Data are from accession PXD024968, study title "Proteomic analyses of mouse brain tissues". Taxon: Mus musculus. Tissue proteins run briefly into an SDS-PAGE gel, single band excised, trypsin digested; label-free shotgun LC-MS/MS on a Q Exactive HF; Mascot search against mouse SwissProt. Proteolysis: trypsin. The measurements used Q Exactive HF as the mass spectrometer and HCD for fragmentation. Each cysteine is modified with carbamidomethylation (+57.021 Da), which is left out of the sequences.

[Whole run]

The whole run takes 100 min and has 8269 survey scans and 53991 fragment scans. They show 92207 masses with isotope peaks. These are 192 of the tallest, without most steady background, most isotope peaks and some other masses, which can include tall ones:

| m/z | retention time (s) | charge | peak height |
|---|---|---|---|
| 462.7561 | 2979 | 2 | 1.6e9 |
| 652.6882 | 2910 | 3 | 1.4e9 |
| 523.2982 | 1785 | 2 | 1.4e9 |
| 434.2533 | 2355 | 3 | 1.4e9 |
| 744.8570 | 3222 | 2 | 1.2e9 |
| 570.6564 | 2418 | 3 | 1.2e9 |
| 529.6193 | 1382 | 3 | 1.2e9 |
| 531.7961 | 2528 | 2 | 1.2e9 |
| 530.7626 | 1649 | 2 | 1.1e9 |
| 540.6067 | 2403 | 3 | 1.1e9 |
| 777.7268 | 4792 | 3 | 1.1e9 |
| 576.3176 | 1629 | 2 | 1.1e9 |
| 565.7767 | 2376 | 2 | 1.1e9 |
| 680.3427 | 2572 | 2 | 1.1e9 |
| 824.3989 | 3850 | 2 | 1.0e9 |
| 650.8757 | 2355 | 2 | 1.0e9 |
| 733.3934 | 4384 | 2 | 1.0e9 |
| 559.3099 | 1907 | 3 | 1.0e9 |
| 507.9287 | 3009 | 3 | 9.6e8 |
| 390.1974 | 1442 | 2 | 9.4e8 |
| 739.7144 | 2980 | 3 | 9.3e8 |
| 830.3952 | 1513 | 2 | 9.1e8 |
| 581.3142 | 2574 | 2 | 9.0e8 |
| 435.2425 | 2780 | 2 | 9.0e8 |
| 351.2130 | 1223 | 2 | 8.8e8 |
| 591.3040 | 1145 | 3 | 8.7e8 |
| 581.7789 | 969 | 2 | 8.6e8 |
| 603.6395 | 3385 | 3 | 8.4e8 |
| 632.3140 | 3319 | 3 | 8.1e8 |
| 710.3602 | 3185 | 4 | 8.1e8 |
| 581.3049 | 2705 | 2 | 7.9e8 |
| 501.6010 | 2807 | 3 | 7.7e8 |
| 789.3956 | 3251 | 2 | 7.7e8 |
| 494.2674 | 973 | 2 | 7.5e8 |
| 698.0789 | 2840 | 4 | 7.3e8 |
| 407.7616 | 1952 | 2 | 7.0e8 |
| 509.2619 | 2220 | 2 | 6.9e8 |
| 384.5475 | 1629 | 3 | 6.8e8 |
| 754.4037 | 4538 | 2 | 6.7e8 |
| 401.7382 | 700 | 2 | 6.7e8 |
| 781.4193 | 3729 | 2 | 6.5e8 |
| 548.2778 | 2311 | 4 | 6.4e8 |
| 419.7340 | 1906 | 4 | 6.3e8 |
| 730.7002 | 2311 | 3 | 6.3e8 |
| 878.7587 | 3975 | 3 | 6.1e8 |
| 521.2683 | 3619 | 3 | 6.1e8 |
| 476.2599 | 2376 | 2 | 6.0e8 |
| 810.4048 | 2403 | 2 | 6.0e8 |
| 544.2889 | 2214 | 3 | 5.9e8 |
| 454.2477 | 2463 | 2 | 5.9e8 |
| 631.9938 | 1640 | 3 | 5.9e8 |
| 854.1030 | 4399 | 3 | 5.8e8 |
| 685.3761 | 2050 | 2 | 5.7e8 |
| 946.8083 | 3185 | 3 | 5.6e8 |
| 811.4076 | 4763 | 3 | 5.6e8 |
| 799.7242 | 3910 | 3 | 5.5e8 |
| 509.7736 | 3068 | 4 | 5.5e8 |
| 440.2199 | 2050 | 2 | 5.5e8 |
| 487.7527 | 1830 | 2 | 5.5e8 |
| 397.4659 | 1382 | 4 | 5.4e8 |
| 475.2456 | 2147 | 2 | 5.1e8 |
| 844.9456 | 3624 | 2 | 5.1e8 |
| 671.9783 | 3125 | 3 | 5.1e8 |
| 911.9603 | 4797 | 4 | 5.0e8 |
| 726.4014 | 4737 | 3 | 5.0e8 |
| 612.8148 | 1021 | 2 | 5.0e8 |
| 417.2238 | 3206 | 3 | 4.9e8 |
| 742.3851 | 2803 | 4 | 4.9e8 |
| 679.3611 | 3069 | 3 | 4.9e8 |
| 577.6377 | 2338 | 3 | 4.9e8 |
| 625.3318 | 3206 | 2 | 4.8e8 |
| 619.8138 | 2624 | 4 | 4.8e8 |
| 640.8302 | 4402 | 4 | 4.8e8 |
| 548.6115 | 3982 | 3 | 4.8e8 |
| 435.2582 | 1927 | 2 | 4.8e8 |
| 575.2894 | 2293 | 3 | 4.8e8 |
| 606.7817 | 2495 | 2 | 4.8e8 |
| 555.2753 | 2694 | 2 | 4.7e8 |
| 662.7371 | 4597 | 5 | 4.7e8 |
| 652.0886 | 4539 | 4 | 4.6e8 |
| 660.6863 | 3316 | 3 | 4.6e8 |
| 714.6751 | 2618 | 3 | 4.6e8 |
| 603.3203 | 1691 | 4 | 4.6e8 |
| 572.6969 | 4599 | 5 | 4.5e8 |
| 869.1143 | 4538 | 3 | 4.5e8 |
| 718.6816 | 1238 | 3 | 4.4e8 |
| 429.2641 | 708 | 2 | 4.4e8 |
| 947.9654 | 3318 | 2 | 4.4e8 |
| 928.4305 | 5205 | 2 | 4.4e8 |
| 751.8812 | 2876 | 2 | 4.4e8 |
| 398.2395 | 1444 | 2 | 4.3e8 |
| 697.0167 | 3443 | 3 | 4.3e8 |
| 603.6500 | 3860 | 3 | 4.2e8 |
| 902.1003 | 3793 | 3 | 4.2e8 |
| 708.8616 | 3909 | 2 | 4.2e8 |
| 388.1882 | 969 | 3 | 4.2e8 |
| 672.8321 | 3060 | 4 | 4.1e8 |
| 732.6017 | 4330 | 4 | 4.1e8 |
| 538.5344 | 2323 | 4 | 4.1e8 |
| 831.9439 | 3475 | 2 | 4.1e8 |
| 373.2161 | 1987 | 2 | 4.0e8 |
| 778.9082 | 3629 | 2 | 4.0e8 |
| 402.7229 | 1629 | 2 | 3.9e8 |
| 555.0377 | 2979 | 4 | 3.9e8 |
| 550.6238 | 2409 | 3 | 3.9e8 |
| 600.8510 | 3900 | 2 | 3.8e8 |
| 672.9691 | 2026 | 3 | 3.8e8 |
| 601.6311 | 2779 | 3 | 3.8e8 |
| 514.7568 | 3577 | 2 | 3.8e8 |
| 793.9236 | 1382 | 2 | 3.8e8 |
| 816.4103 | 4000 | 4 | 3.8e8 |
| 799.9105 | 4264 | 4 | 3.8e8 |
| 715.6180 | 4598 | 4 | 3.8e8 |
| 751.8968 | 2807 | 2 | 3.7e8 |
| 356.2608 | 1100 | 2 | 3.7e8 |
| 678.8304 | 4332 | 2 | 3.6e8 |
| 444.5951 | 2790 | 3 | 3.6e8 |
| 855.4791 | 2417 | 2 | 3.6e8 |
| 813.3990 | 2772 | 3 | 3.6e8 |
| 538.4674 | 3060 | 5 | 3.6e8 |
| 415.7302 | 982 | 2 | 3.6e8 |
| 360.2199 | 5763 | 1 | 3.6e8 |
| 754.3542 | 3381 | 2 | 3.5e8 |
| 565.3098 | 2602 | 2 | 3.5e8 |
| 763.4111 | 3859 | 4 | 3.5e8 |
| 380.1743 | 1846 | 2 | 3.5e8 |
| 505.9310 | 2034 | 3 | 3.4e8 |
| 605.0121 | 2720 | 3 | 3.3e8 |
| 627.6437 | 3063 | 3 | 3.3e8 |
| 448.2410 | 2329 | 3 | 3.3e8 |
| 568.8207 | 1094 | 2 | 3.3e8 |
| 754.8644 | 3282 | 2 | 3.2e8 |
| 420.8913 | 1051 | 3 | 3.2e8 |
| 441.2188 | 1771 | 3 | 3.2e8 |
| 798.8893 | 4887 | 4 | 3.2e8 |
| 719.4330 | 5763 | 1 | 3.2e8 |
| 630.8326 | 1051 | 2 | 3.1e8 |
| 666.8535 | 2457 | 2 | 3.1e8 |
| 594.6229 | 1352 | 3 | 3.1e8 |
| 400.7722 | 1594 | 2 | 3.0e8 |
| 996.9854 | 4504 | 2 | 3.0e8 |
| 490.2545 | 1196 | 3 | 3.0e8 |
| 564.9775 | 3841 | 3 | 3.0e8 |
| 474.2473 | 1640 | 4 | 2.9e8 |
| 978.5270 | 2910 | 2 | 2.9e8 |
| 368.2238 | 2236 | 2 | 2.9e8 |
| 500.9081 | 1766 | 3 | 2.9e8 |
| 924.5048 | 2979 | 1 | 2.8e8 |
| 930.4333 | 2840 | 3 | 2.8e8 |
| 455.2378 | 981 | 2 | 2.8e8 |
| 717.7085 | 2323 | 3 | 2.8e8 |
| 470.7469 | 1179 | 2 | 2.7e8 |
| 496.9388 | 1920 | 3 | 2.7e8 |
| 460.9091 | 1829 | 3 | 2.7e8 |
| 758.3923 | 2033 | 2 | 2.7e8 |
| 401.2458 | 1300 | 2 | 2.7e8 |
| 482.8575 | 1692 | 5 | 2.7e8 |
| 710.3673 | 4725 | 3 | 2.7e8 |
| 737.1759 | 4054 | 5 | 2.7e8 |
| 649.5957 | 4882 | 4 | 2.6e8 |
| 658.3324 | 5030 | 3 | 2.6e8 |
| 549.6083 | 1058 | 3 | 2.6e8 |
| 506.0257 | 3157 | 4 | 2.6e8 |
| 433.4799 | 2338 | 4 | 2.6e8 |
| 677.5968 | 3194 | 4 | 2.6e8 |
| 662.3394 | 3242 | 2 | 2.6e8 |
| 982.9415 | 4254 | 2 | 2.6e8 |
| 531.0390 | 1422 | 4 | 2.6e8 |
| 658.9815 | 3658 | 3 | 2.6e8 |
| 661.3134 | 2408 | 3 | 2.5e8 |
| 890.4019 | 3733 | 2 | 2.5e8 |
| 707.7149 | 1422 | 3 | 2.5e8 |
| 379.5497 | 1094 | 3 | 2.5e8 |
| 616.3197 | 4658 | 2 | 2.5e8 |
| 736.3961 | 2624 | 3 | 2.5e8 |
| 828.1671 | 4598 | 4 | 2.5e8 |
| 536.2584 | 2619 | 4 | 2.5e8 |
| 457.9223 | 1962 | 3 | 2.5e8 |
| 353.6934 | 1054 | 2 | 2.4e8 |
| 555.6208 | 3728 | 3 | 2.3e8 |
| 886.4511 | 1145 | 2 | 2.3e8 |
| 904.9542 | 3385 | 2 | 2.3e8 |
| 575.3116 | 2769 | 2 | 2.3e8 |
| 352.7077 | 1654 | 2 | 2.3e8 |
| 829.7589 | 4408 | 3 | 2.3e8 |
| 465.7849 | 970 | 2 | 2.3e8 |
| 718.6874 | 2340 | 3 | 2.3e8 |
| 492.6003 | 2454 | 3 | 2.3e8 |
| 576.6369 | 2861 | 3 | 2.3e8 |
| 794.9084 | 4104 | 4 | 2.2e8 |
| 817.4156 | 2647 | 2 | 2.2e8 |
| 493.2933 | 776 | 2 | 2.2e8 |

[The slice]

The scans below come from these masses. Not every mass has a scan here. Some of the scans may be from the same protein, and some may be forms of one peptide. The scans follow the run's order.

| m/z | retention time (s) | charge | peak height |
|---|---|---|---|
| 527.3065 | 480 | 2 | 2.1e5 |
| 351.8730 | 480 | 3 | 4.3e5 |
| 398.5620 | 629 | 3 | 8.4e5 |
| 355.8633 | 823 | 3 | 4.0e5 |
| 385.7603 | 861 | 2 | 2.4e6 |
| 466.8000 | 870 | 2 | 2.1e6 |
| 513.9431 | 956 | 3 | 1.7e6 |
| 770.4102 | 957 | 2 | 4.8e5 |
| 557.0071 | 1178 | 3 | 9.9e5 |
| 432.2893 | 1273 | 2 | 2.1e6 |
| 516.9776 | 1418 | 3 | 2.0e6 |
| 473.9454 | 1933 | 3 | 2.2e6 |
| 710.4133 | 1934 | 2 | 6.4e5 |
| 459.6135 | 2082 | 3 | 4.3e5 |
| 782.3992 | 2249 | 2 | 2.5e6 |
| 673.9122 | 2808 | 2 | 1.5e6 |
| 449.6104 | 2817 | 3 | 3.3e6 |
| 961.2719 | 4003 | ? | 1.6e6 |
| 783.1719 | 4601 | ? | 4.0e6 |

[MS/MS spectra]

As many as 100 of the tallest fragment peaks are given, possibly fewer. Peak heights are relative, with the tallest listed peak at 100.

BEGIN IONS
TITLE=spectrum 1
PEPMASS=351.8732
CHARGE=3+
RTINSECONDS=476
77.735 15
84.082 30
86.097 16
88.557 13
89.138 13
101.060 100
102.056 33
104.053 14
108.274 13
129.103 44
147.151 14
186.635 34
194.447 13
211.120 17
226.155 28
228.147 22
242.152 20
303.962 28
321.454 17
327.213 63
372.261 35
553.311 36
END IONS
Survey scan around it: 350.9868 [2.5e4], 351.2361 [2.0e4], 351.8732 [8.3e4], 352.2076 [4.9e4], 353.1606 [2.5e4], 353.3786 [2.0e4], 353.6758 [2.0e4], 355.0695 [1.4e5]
Putative peptide: ARVPEEPKK (99%)
From: Titin (Ttn, A2ASS6)
What each peak is: 372.261 [y3], 186.635 [y3 2+], 228.147 [b2], 327.213 [b3], 553.311 [b5], 129.103 [y1-H2O], 242.152 [y4-H2O 2+], 211.120 [b2-NH3], 84.082 [Imm-K-NH3], 102.056 [Imm-E]

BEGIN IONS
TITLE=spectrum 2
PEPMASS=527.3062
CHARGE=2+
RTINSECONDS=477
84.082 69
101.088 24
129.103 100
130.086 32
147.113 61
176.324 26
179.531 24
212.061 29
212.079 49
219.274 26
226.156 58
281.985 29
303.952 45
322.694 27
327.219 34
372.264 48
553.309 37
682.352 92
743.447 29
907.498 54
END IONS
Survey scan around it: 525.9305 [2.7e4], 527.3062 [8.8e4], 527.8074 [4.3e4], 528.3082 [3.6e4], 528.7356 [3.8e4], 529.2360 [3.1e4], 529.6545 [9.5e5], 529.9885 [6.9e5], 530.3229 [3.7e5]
Same neutral mass as scan 1, in a different charge state and at about the same time. Shared peaks include scan 1's b3, b5 and y3.
Putative peptide: ARVPEEPKK (98%)
From: Titin (Ttn, A2ASS6)
What each peak is: 147.113 [y1], 372.264 [y3], 327.219 [b3], 553.309 [b5], 682.352 [b6], 907.498 [b8], 129.103 [y1-H2O], 130.086 [y1-NH3], 226.156 [internal-PK], 84.082 [Imm-K-NH3]

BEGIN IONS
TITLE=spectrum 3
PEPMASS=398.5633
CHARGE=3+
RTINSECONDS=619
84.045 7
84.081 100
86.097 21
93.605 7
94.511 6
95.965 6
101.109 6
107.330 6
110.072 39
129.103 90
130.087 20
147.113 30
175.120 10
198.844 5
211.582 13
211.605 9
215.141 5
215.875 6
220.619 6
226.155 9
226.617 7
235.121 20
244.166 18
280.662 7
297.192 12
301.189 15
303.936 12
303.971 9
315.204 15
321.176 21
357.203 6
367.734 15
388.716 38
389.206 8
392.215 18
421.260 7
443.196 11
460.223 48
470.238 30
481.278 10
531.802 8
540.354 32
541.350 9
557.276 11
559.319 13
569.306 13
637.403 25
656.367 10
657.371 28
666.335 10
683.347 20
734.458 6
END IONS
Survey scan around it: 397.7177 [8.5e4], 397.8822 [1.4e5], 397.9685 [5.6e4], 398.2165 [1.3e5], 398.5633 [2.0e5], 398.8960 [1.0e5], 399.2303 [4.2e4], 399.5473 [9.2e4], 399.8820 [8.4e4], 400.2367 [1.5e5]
Putative peptide: KMEAPPPKAPK (99%)
From: Titin (Ttn, A2ASS6)
What each peak is: 147.113 [y1], 244.166 [y2], 315.204 [y3], 540.354 [y5], 637.403 [y6], 734.458 [y7], 367.734 [y7 2+], 460.223 [b4], 557.276 [b5], 129.103 [y1-H2O], 130.087 [y1-NH3], 226.155 [y2-H2O], 297.192 [y3-H2O], 443.196 [b4-NH3], 101.109 [a1], 84.045 [Imm-E-H2O], 84.081 [Imm-K-NH3]

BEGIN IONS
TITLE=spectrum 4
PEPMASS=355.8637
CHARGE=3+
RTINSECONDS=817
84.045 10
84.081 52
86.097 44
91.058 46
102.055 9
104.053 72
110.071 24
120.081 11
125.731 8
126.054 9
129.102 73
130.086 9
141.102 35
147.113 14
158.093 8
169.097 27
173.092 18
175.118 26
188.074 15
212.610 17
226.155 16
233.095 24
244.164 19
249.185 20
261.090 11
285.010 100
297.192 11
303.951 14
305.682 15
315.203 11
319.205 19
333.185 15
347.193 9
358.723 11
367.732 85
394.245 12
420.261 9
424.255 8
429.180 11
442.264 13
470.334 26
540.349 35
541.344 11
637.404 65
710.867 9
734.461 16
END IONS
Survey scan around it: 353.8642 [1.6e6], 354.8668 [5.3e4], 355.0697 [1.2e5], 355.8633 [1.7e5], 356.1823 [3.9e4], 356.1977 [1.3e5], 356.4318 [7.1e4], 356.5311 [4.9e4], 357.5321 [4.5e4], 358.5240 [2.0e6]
Against scan 3, the neutral mass is about 128.10 Da lighter. Recurring here: scan 3's y1, y2, y3, y5, y6, y7 and y7 2+. Moved by the same mass: scan 3's b5 to 429.180 (b4 here).
Putative peptide: MEAPPPKAPK (99%)
From: Titin (Ttn, A2ASS6)
What each peak is: 147.113 [y1], 244.164 [y2], 315.203 [y3], 540.349 [y5], 637.404 [y6], 319.205 [y6 2+], 734.461 [y7], 367.732 [y7 2+], 261.090 [b2], 429.180 [b4], 129.102 [y1-H2O], 130.086 [y1-NH3], 226.155 [y2-H2O], 297.192 [y3-H2O], 233.095 [a2], 394.245 [internal-PPKA], 420.261 [internal-PPPK], 84.045 [Imm-E-H2O], 84.081 [Imm-K-NH3], 102.055 [Imm-E], 104.053 [Imm-M]

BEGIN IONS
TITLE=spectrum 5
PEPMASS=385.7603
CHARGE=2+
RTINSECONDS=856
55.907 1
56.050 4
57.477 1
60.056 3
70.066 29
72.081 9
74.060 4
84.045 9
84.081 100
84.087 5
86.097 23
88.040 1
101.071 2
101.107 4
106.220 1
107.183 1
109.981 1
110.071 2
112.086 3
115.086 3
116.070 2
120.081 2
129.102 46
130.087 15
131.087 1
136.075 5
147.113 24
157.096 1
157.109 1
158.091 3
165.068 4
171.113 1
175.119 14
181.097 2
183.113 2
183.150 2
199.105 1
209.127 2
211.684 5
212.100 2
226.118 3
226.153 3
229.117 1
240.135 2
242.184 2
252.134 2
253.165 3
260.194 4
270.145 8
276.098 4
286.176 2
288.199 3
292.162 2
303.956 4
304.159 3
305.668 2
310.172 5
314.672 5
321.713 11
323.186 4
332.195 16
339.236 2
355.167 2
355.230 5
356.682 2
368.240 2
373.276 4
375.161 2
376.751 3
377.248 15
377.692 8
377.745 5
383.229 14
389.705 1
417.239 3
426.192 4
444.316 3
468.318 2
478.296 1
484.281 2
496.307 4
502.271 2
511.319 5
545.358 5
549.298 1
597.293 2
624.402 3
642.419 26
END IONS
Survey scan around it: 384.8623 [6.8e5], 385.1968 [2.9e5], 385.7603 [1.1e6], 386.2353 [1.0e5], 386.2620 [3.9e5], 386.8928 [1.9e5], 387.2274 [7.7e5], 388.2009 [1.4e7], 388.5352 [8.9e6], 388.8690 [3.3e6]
Putative peptide: KPTALLK (99%)
From: Titin (Ttn, A2ASS6)
What each peak is: 147.113 [y1], 260.194 [y2], 373.276 [y3], 444.316 [y4], 545.358 [y5], 642.419 [y6], 321.713 [y6 2+], 226.153 [b2], 511.319 [b5], 624.402 [b6], 129.102 [y1-H2O], 130.087 [y1-NH3], 242.184 [y2-H2O], 209.127 [b2-NH3], 310.172 [b3-NH3], 101.107 [a1], 376.751 [prec-H2O 2+], 377.248 [prec-NH3 2+], 252.134 [internal-PTA-H2O], 270.145 [internal-PTA], 286.176 [internal-TAL], 496.307 [internal-PTALL], 70.066 [Imm-P], 74.060 [Imm-T], 84.081 [Imm-K-NH3], 86.097 [Imm-L/I]

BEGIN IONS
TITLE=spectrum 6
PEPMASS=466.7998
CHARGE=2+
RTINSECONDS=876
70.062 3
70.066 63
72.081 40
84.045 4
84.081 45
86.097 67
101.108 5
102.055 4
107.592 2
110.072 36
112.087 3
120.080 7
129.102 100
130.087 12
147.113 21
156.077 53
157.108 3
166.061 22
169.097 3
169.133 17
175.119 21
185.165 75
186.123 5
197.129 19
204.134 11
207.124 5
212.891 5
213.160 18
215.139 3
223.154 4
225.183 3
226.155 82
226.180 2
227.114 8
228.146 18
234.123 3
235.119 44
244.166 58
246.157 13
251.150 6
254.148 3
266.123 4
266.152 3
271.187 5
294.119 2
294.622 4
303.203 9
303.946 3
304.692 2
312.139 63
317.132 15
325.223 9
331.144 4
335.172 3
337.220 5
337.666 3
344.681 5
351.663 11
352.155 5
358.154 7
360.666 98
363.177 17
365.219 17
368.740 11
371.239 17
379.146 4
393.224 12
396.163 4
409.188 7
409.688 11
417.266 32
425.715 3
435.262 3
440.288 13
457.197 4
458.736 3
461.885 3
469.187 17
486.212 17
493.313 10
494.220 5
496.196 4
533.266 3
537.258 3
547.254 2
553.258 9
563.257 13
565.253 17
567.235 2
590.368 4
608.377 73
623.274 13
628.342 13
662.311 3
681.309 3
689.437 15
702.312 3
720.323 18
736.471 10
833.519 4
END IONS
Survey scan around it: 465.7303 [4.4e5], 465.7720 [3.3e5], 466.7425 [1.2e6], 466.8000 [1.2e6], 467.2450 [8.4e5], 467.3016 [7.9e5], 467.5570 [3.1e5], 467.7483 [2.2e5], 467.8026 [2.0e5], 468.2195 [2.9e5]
Putative peptide: VPKPAPVPK (99%)
From: Titin (Ttn, A2ASS6)
What each peak is: 147.113 [y1], 244.166 [y2], 440.288 [y4], 608.377 [y6], 304.692 [y6 2+], 736.471 [y7], 368.740 [y7 2+], 833.519 [y8], 417.266 [y8 2+], 197.129 [b2], 325.223 [b3], 493.313 [b5], 590.368 [b6], 689.437 [b7], 129.102 [y1-H2O], 130.087 [y1-NH3], 226.155 [y2-H2O], 169.133 [a2], 266.152 [internal-PAP], 365.219 [internal-PAPV], 70.066 [Imm-P], 72.081 [Imm-V], 84.081 [Imm-K-NH3], 101.108 [Imm-K]
Looks chimeric with: LVPHQMAH, charge 2, m/z 466.74; its peaks: 156.077 [y1], 213.160 [b2], 227.114 [y2], 358.154 [y3], 486.212 [y4], 623.274 [y5], 720.323 [y6]

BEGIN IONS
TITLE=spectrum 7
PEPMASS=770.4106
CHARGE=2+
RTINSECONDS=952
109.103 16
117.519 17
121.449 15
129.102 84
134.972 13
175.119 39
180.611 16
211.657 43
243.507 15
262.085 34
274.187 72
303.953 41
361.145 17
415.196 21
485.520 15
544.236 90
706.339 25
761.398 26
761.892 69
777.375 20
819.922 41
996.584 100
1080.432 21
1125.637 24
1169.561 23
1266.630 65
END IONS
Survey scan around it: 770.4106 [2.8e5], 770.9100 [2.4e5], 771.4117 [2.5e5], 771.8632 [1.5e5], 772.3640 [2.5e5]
Putative peptide: REEEPPAKVTEVR (90%)
From: Titin (Ttn, A2ASS6)
What each peak is: 175.119 [y1], 274.187 [y2], 996.584 [y9], 415.196 [b3], 544.236 [b4], 1266.630 [b11], 761.398 [prec-H2O 2+], 761.892 [prec-NH3 2+]

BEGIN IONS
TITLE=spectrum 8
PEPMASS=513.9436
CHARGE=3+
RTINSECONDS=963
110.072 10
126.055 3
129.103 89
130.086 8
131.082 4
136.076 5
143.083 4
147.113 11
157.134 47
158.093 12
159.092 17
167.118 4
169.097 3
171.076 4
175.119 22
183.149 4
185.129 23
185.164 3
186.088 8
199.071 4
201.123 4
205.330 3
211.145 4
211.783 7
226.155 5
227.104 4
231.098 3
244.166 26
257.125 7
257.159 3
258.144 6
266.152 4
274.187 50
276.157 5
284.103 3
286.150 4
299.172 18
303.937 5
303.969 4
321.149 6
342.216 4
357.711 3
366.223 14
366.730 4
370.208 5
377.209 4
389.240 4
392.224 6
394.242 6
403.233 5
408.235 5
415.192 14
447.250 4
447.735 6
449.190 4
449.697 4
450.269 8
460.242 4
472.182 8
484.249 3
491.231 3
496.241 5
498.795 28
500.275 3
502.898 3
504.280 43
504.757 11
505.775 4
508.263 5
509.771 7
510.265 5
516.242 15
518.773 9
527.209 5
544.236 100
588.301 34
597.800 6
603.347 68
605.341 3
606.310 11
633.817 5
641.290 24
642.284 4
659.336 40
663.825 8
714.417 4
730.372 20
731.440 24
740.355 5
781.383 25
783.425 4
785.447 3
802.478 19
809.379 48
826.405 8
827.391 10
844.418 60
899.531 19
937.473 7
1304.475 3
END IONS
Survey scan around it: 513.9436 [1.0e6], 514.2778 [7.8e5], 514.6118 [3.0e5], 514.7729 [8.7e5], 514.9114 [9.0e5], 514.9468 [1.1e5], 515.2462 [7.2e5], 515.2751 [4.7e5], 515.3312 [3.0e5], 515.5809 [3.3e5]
Same neutral mass as scan 7, in a different charge state and at about the same time. Recurring here: scan 7's b3, b4, y1 and y2.
Putative peptide: REEEPPAKVTEVR (99%)
From: Titin (Ttn, A2ASS6)
What each peak is: 175.119 [y1], 274.187 [y2], 403.233 [y3], 504.280 [y4], 603.347 [y5], 731.440 [y6], 366.223 [y6 2+], 802.478 [y7], 899.531 [y8], 450.269 [y8 2+], 498.795 [y9 2+], 286.150 [b2], 415.192 [b3], 544.236 [b4], 641.290 [b5], 321.149 [b5 2+], 809.379 [b7], 937.473 [b8], 518.773 [b9 2+], 633.817 [b11 2+], 158.093 [y1-NH3], 257.159 [y2-NH3], 714.417 [y6-NH3], 357.711 [y6-NH3 2+], 785.447 [y7-NH3], 527.209 [b4-NH3], 509.771 [b9-H2O 2+], 510.265 [b9-NH3 2+], 516.242 [a4], 781.383 [a7], 508.263 [prec-NH3 3+], 169.097 [internal-PA], 201.123 [internal-VT], 227.104 [internal-EP], 231.098 [internal-TE], 266.152 [internal-PPA], 394.242 [internal-PPAK]
Looks chimeric with: AINAAGASEPK, charge 2, m/z 514.77; its peaks: 147.113 [y1], 185.129 [b2], 244.166 [y2], 299.172 [b3], 370.208 [b4], 460.242 [y4], 588.301 [y6], 659.336 [y7], 730.372 [y8], 844.418 [y9]

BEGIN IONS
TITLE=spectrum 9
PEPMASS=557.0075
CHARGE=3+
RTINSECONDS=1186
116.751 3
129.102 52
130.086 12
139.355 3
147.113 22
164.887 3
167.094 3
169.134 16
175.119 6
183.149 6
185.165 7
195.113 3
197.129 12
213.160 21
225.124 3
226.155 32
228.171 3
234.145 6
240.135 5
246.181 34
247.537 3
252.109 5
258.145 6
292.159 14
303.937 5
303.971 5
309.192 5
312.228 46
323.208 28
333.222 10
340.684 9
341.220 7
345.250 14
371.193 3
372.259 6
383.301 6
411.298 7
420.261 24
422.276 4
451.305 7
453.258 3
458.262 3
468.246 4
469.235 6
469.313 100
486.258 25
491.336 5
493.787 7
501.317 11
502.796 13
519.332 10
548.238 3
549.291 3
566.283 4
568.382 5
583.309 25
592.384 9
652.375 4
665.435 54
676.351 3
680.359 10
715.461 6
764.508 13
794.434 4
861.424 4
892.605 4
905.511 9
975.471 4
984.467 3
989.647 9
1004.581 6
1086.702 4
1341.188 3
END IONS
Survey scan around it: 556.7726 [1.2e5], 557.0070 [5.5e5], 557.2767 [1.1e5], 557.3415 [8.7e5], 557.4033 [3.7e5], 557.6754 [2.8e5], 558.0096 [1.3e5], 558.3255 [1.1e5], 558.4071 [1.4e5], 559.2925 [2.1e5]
Putative peptide: KPVPEEKPVPPVPKK (65%) or KPVPEEKPPVPVPKK (5%)
What each peak is (first sequence): 147.113 [y1], 372.259 [y3], 568.382 [y5], 665.435 [y6], 333.222 [y6 2+], 764.508 [y7], 989.647 [y9], 226.155 [b2], 422.276 [b4], 680.359 [b6], 340.684 [b6 2+], 905.511 [b8], 453.258 [b8 2+], 1004.581 [b9], 502.796 [b9 2+], 129.102 [y1-H2O], 130.086 [y1-NH3], 493.787 [b9-H2O 2+], 519.332 [internal-PPVPK]

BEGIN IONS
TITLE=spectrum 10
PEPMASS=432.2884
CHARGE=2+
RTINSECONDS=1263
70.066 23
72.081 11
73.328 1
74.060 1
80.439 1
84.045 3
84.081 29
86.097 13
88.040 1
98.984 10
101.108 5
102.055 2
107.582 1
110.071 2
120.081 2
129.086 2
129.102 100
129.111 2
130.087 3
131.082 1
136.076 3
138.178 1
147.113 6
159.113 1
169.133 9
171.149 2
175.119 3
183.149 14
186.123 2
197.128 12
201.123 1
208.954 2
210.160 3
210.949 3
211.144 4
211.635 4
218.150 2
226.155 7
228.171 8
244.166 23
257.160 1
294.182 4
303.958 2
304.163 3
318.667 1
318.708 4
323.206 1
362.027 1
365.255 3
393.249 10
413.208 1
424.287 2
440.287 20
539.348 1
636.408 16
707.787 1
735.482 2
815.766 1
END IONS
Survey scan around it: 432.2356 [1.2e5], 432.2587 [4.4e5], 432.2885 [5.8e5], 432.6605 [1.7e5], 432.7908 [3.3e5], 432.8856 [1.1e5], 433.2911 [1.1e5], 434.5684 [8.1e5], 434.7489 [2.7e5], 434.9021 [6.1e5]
Putative peptide: KVPVPVPK (99%)
From: Titin (Ttn, A2ASS6)
What each peak is: 147.113 [y1], 244.166 [y2], 440.287 [y4], 636.408 [y6], 318.708 [y6 2+], 735.482 [y7], 228.171 [b2], 424.287 [b4], 129.102 [y1-H2O], 130.087 [y1-NH3], 226.155 [y2-H2O], 210.160 [b2-H2O], 211.144 [b2-NH3], 101.108 [a1], 294.182 [internal-PVP], 393.249 [internal-VPVP], 70.066 [Imm-P], 72.081 [Imm-V], 84.081 [Imm-K-NH3]

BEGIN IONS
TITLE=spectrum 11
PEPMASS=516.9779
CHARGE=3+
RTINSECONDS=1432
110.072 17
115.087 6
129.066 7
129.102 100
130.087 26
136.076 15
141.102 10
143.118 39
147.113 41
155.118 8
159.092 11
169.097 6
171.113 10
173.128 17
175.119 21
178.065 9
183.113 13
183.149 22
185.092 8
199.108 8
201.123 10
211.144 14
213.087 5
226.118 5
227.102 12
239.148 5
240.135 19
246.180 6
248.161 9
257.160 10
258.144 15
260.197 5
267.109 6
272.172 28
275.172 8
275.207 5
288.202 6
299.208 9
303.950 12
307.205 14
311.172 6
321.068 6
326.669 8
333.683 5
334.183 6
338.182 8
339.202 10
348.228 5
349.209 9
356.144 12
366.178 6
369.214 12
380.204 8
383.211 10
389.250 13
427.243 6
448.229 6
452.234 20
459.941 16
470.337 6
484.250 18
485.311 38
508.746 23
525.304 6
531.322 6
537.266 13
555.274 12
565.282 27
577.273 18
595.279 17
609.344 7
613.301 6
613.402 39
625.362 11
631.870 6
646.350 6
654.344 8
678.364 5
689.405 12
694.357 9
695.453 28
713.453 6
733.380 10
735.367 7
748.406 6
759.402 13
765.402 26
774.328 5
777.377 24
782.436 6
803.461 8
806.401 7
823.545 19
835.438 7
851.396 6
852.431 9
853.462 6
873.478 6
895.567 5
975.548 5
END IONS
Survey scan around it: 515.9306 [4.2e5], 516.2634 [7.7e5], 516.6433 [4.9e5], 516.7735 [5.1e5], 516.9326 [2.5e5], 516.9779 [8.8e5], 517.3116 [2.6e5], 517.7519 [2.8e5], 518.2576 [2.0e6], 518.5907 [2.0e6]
Putative peptide: KAVPEEKAPLPIQK as its M+1 isotope (99%)
From: Titin (Ttn, A2ASS6)
What each peak is: 147.113 [y1], 275.172 [y2], 485.311 [y4], 695.453 [y6], 348.228 [y6 2+], 625.362 [y11 2+], 299.208 [b3], 525.304 [b5], 654.344 [b6], 782.436 [b7], 853.462 [b8], 427.243 [b8 2+], 129.102 [y1-H2O], 130.087 [y1-NH3], 257.160 [y2-H2O], 258.144 [y2-NH3], 183.113 [b2-NH3], 141.102 [b3-H2O 2+], 765.402 [b7-NH3], 383.211 [b7-NH3 2+], 339.202 [internal-PIQ], 356.144 [internal-PEE], 555.274 [internal-PEEKA]

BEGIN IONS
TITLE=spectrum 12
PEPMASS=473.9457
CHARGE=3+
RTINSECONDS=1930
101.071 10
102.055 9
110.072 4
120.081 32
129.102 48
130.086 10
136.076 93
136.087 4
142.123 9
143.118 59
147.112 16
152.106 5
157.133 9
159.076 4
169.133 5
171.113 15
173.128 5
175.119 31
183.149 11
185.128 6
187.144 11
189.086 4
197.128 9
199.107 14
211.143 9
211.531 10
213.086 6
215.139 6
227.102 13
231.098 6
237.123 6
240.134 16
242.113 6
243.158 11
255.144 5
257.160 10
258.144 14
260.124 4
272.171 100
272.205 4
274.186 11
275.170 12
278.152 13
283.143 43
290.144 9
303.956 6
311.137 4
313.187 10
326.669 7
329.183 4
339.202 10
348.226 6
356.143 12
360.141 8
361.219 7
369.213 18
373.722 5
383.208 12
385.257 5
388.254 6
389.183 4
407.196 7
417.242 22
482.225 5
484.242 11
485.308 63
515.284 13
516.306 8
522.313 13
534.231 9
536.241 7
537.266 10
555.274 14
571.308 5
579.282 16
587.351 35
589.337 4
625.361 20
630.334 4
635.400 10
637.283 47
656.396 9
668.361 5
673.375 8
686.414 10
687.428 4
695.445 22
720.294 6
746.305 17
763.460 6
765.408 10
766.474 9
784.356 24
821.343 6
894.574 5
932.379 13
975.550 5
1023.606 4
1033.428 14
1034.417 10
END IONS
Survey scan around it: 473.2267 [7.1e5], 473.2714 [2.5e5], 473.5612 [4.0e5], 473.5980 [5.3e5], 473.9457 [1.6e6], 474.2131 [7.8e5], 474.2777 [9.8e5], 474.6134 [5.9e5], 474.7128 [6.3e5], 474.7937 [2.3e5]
Putative peptide: AVPEEKAPLPIQK (99%)
From: Titin (Ttn, A2ASS6)
What each peak is: 147.112 [y1], 275.170 [y2], 388.254 [y3], 485.308 [y4], 243.158 [y4 2+], 695.445 [y6], 348.226 [y6 2+], 766.474 [y7], 894.574 [y8], 1023.606 [y9], 625.361 [y11 2+], 417.242 [y11 3+], 171.113 [b2], 129.102 [y1-H2O], 130.086 [y1-NH3], 257.160 [y2-H2O], 258.144 [y2-NH3], 143.118 [a2], 101.071 [Imm-Q], 102.055 [Imm-E]
Looks chimeric with: YFTEEMK, charge 2, m/z 474.21; its peaks: 278.152 [y2], 311.137 [b2], 407.196 [y3], 536.241 [y4], 637.283 [y5], 784.356 [y6]

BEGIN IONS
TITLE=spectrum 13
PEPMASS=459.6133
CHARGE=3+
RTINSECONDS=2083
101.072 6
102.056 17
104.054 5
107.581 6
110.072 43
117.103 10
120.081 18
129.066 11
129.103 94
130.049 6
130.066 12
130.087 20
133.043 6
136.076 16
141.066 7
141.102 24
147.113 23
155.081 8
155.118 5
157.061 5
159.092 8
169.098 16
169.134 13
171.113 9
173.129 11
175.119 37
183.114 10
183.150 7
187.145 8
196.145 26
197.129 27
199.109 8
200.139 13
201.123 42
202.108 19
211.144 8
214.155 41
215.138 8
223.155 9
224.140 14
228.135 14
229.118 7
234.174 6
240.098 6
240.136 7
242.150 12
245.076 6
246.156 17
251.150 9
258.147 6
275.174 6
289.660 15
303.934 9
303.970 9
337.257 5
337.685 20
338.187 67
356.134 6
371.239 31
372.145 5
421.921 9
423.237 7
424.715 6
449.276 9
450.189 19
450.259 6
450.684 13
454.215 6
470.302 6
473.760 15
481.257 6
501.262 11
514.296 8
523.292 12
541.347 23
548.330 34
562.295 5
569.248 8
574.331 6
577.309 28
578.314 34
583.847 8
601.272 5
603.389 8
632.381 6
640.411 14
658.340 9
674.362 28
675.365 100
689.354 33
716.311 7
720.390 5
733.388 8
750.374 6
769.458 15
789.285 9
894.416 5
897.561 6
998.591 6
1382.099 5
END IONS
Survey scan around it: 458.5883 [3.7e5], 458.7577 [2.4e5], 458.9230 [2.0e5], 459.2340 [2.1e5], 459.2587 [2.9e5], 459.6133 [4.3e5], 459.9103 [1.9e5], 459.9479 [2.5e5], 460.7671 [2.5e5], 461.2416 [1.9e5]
Putative peptide: IPAPTKEVAVPVR (90%)
From: Titin (Ttn, A2ASS6)
What each peak is: 175.119 [y1], 371.239 [y3], 470.302 [y4], 541.347 [y5], 640.411 [y6], 769.458 [y7], 897.561 [y8], 449.276 [y8 2+], 998.591 [y9], 548.330 [y10 2+], 583.847 [y11 2+], 632.381 [y12 2+], 421.921 [y12 3+], 211.144 [b2], 720.390 [b7-NH3], 183.150 [a2], 102.056 [Imm-E]

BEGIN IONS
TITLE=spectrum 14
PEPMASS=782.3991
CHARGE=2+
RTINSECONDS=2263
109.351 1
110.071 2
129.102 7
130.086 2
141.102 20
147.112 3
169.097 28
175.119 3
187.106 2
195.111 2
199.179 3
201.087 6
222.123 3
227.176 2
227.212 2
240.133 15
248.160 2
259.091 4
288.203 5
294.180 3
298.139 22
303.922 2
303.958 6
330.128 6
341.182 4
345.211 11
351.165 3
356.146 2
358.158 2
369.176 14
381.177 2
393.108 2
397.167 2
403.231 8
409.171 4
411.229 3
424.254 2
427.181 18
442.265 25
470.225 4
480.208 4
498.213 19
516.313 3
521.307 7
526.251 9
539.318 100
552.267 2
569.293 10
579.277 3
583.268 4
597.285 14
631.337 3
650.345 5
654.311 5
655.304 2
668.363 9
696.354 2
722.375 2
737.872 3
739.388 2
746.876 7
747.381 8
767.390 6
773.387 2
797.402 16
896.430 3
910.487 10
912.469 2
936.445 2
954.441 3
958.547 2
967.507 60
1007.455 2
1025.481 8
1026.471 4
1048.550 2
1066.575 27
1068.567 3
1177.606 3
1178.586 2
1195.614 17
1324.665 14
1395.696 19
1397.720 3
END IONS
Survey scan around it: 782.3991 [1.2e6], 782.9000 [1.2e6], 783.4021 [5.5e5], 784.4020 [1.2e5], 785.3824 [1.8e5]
Putative peptide: APAEEVGIEEPPPTK (99%)
From: Titin (Ttn, A2ASS6)
What each peak is: 147.112 [y1], 248.160 [y2], 345.211 [y3], 442.265 [y4], 539.318 [y5], 668.363 [y6], 797.402 [y7], 910.487 [y8], 967.507 [y9], 1066.575 [y10], 1195.614 [y11], 1324.665 [y12], 1395.696 [y13], 746.876 [y14 2+], 169.097 [b2], 240.133 [b3], 369.176 [b4], 498.213 [b5], 597.285 [b6], 654.311 [b7], 767.390 [b8], 896.430 [b9], 1025.481 [b10], 129.102 [y1-H2O], 130.086 [y1-NH3], 424.254 [y4-H2O], 521.307 [y5-H2O], 650.345 [y6-H2O], 1177.606 [y11-H2O], 1178.586 [y11-NH3], 737.872 [y14-H2O 2+], 222.123 [b3-H2O], 351.165 [b4-H2O], 480.208 [b5-H2O], 579.277 [b6-H2O], 1007.455 [b10-H2O], 141.102 [a2], 341.182 [a4], 470.225 [a5], 569.293 [a6], 773.387 [prec-H2O 2+], 195.111 [internal-PP], 201.087 [internal-AE], 259.091 [internal-EE], 298.139 [internal-PAE], 330.128 [internal-AEE], 356.146 [internal-EEP], 358.158 [internal-EEV], 427.181 [internal-PAEE], 526.251 [internal-PAEEV], 583.268 [internal-PAEEVG], 747.381 [y14 2+ isotope]

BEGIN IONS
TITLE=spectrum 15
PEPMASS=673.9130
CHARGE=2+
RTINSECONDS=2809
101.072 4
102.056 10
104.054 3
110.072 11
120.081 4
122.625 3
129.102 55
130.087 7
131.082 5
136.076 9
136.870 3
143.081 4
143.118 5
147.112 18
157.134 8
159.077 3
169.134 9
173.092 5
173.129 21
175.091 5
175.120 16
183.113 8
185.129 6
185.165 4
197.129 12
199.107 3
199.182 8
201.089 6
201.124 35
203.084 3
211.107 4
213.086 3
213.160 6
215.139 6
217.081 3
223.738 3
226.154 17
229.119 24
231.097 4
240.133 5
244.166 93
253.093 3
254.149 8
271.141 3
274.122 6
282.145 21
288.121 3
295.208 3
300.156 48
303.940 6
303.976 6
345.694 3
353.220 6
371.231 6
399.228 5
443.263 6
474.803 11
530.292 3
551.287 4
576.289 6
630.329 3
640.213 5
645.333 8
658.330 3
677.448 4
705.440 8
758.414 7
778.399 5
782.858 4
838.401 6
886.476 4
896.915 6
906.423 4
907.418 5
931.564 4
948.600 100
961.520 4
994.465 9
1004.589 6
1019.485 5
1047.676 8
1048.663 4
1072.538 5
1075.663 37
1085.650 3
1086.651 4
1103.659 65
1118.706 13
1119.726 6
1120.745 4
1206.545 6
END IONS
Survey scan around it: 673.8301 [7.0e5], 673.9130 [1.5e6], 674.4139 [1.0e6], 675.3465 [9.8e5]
Putative peptide: EVAVPVRVPGVPK (99%)
From: Titin (Ttn, A2ASS6)
What each peak is: 147.112 [y1], 244.166 [y2], 948.600 [y9], 474.803 [y9 2+], 1047.676 [y10], 1118.706 [y11], 229.119 [b2], 300.156 [b3], 399.228 [b4], 1004.589 [b10], 1103.659 [b11], 129.102 [y1-H2O], 130.087 [y1-NH3], 226.154 [y2-H2O], 211.107 [b2-H2O], 282.145 [b3-H2O], 1085.650 [b11-H2O], 102.056 [a1], 201.124 [a2], 371.231 [a4], 1075.663 [a11], 169.134 [internal-VP-CO], 197.129 [internal-VP], 254.149 [internal-VPG], 353.220 [internal-VPGV], 1086.651 [b11-H2O isotope]

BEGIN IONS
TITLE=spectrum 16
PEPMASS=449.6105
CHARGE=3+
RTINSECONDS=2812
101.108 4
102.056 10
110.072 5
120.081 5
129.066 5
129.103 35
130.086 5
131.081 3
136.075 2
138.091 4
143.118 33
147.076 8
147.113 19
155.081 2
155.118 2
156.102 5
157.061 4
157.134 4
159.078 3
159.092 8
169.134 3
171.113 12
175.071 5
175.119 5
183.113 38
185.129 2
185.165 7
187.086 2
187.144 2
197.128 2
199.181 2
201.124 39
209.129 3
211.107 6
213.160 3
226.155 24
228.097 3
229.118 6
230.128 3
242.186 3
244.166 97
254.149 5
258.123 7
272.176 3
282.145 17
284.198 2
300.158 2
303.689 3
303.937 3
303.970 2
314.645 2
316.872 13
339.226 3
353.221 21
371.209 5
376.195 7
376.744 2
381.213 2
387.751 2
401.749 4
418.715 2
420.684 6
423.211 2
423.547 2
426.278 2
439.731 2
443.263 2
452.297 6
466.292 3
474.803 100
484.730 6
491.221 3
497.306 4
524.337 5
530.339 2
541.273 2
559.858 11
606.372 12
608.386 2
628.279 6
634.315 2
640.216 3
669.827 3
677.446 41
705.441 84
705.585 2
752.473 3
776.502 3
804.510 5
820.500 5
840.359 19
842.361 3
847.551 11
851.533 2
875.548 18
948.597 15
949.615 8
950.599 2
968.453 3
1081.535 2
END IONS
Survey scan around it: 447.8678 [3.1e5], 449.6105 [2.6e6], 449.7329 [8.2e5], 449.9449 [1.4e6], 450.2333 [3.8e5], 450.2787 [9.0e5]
The same neutral mass as scan 15, in a different charge state and at about the same time. The peaks in common include that scan's b2, b3, y1, y2, y9 and y9 2+.
Putative peptide: EVAVPVRVPGVPK (99%)
From: Titin (Ttn, A2ASS6)
What each peak is: 147.113 [y1], 244.166 [y2], 497.306 [y5], 752.473 [y7], 376.744 [y7 2+], 851.533 [y8], 426.278 [y8 2+], 948.597 [y9], 474.803 [y9 2+], 524.337 [y10 2+], 559.858 [y11 2+], 229.118 [b2], 300.158 [b3], 129.103 [y1-H2O], 130.086 [y1-NH3], 226.155 [y2-H2O], 466.292 [y9-NH3 2+], 211.107 [b2-H2O], 282.145 [b3-H2O], 381.213 [b4-H2O], 102.056 [a1], 201.124 [a2], 254.149 [internal-VPG], 353.221 [internal-VPGV], 452.297 [internal-VPVR], 606.372 [internal-PVRVPG], 101.108 [Imm-K]

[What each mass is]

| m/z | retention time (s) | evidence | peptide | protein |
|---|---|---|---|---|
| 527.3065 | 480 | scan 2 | ARVPEEPKK | Ttn |
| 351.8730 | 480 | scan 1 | ARVPEEPKK | Ttn |
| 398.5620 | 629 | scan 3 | KMEAPPPKAPK | Ttn |
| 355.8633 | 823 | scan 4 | MEAPPPKAPK | Ttn |
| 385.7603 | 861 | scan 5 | KPTALLK | Ttn |
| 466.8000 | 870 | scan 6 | VPKPAPVPK | Ttn |
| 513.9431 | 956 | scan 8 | REEEPPAKVTEVR | Ttn |
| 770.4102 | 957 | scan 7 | REEEPPAKVTEVR | Ttn |
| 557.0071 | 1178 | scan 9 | KPVPEEKPVPPVPKK (uncertain) | - |
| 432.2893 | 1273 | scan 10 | KVPVPVPK | Ttn |
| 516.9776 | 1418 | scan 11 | KAVPEEKAPLPIQK as its M+1 isotope | Ttn |
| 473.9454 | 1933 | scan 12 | AVPEEKAPLPIQK | Ttn |
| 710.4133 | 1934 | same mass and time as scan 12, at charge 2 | AVPEEKAPLPIQK | Ttn |
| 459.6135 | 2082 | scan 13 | IPAPTKEVAVPVR | Ttn |
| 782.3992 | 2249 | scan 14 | APAEEVGIEEPPPTK | Ttn |
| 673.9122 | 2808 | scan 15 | EVAVPVRVPGVPK | Ttn |
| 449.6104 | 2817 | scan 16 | EVAVPVRVPGVPK | Ttn |
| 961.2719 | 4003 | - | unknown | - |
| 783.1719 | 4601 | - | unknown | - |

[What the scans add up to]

- Scans 1, 2, 3, 4, 5, 6, 7, 8, 10, 11, 12, 13, 14, 15 and 16: 12 peptides of Titin (Ttn, A2ASS6). These scans cover residues 10494-10508, 10535-10543, 10557-10569, 10690-10703, 10756-10774, 10977-10994, 11083-11091 and 11098-11105 of its 35213 residues.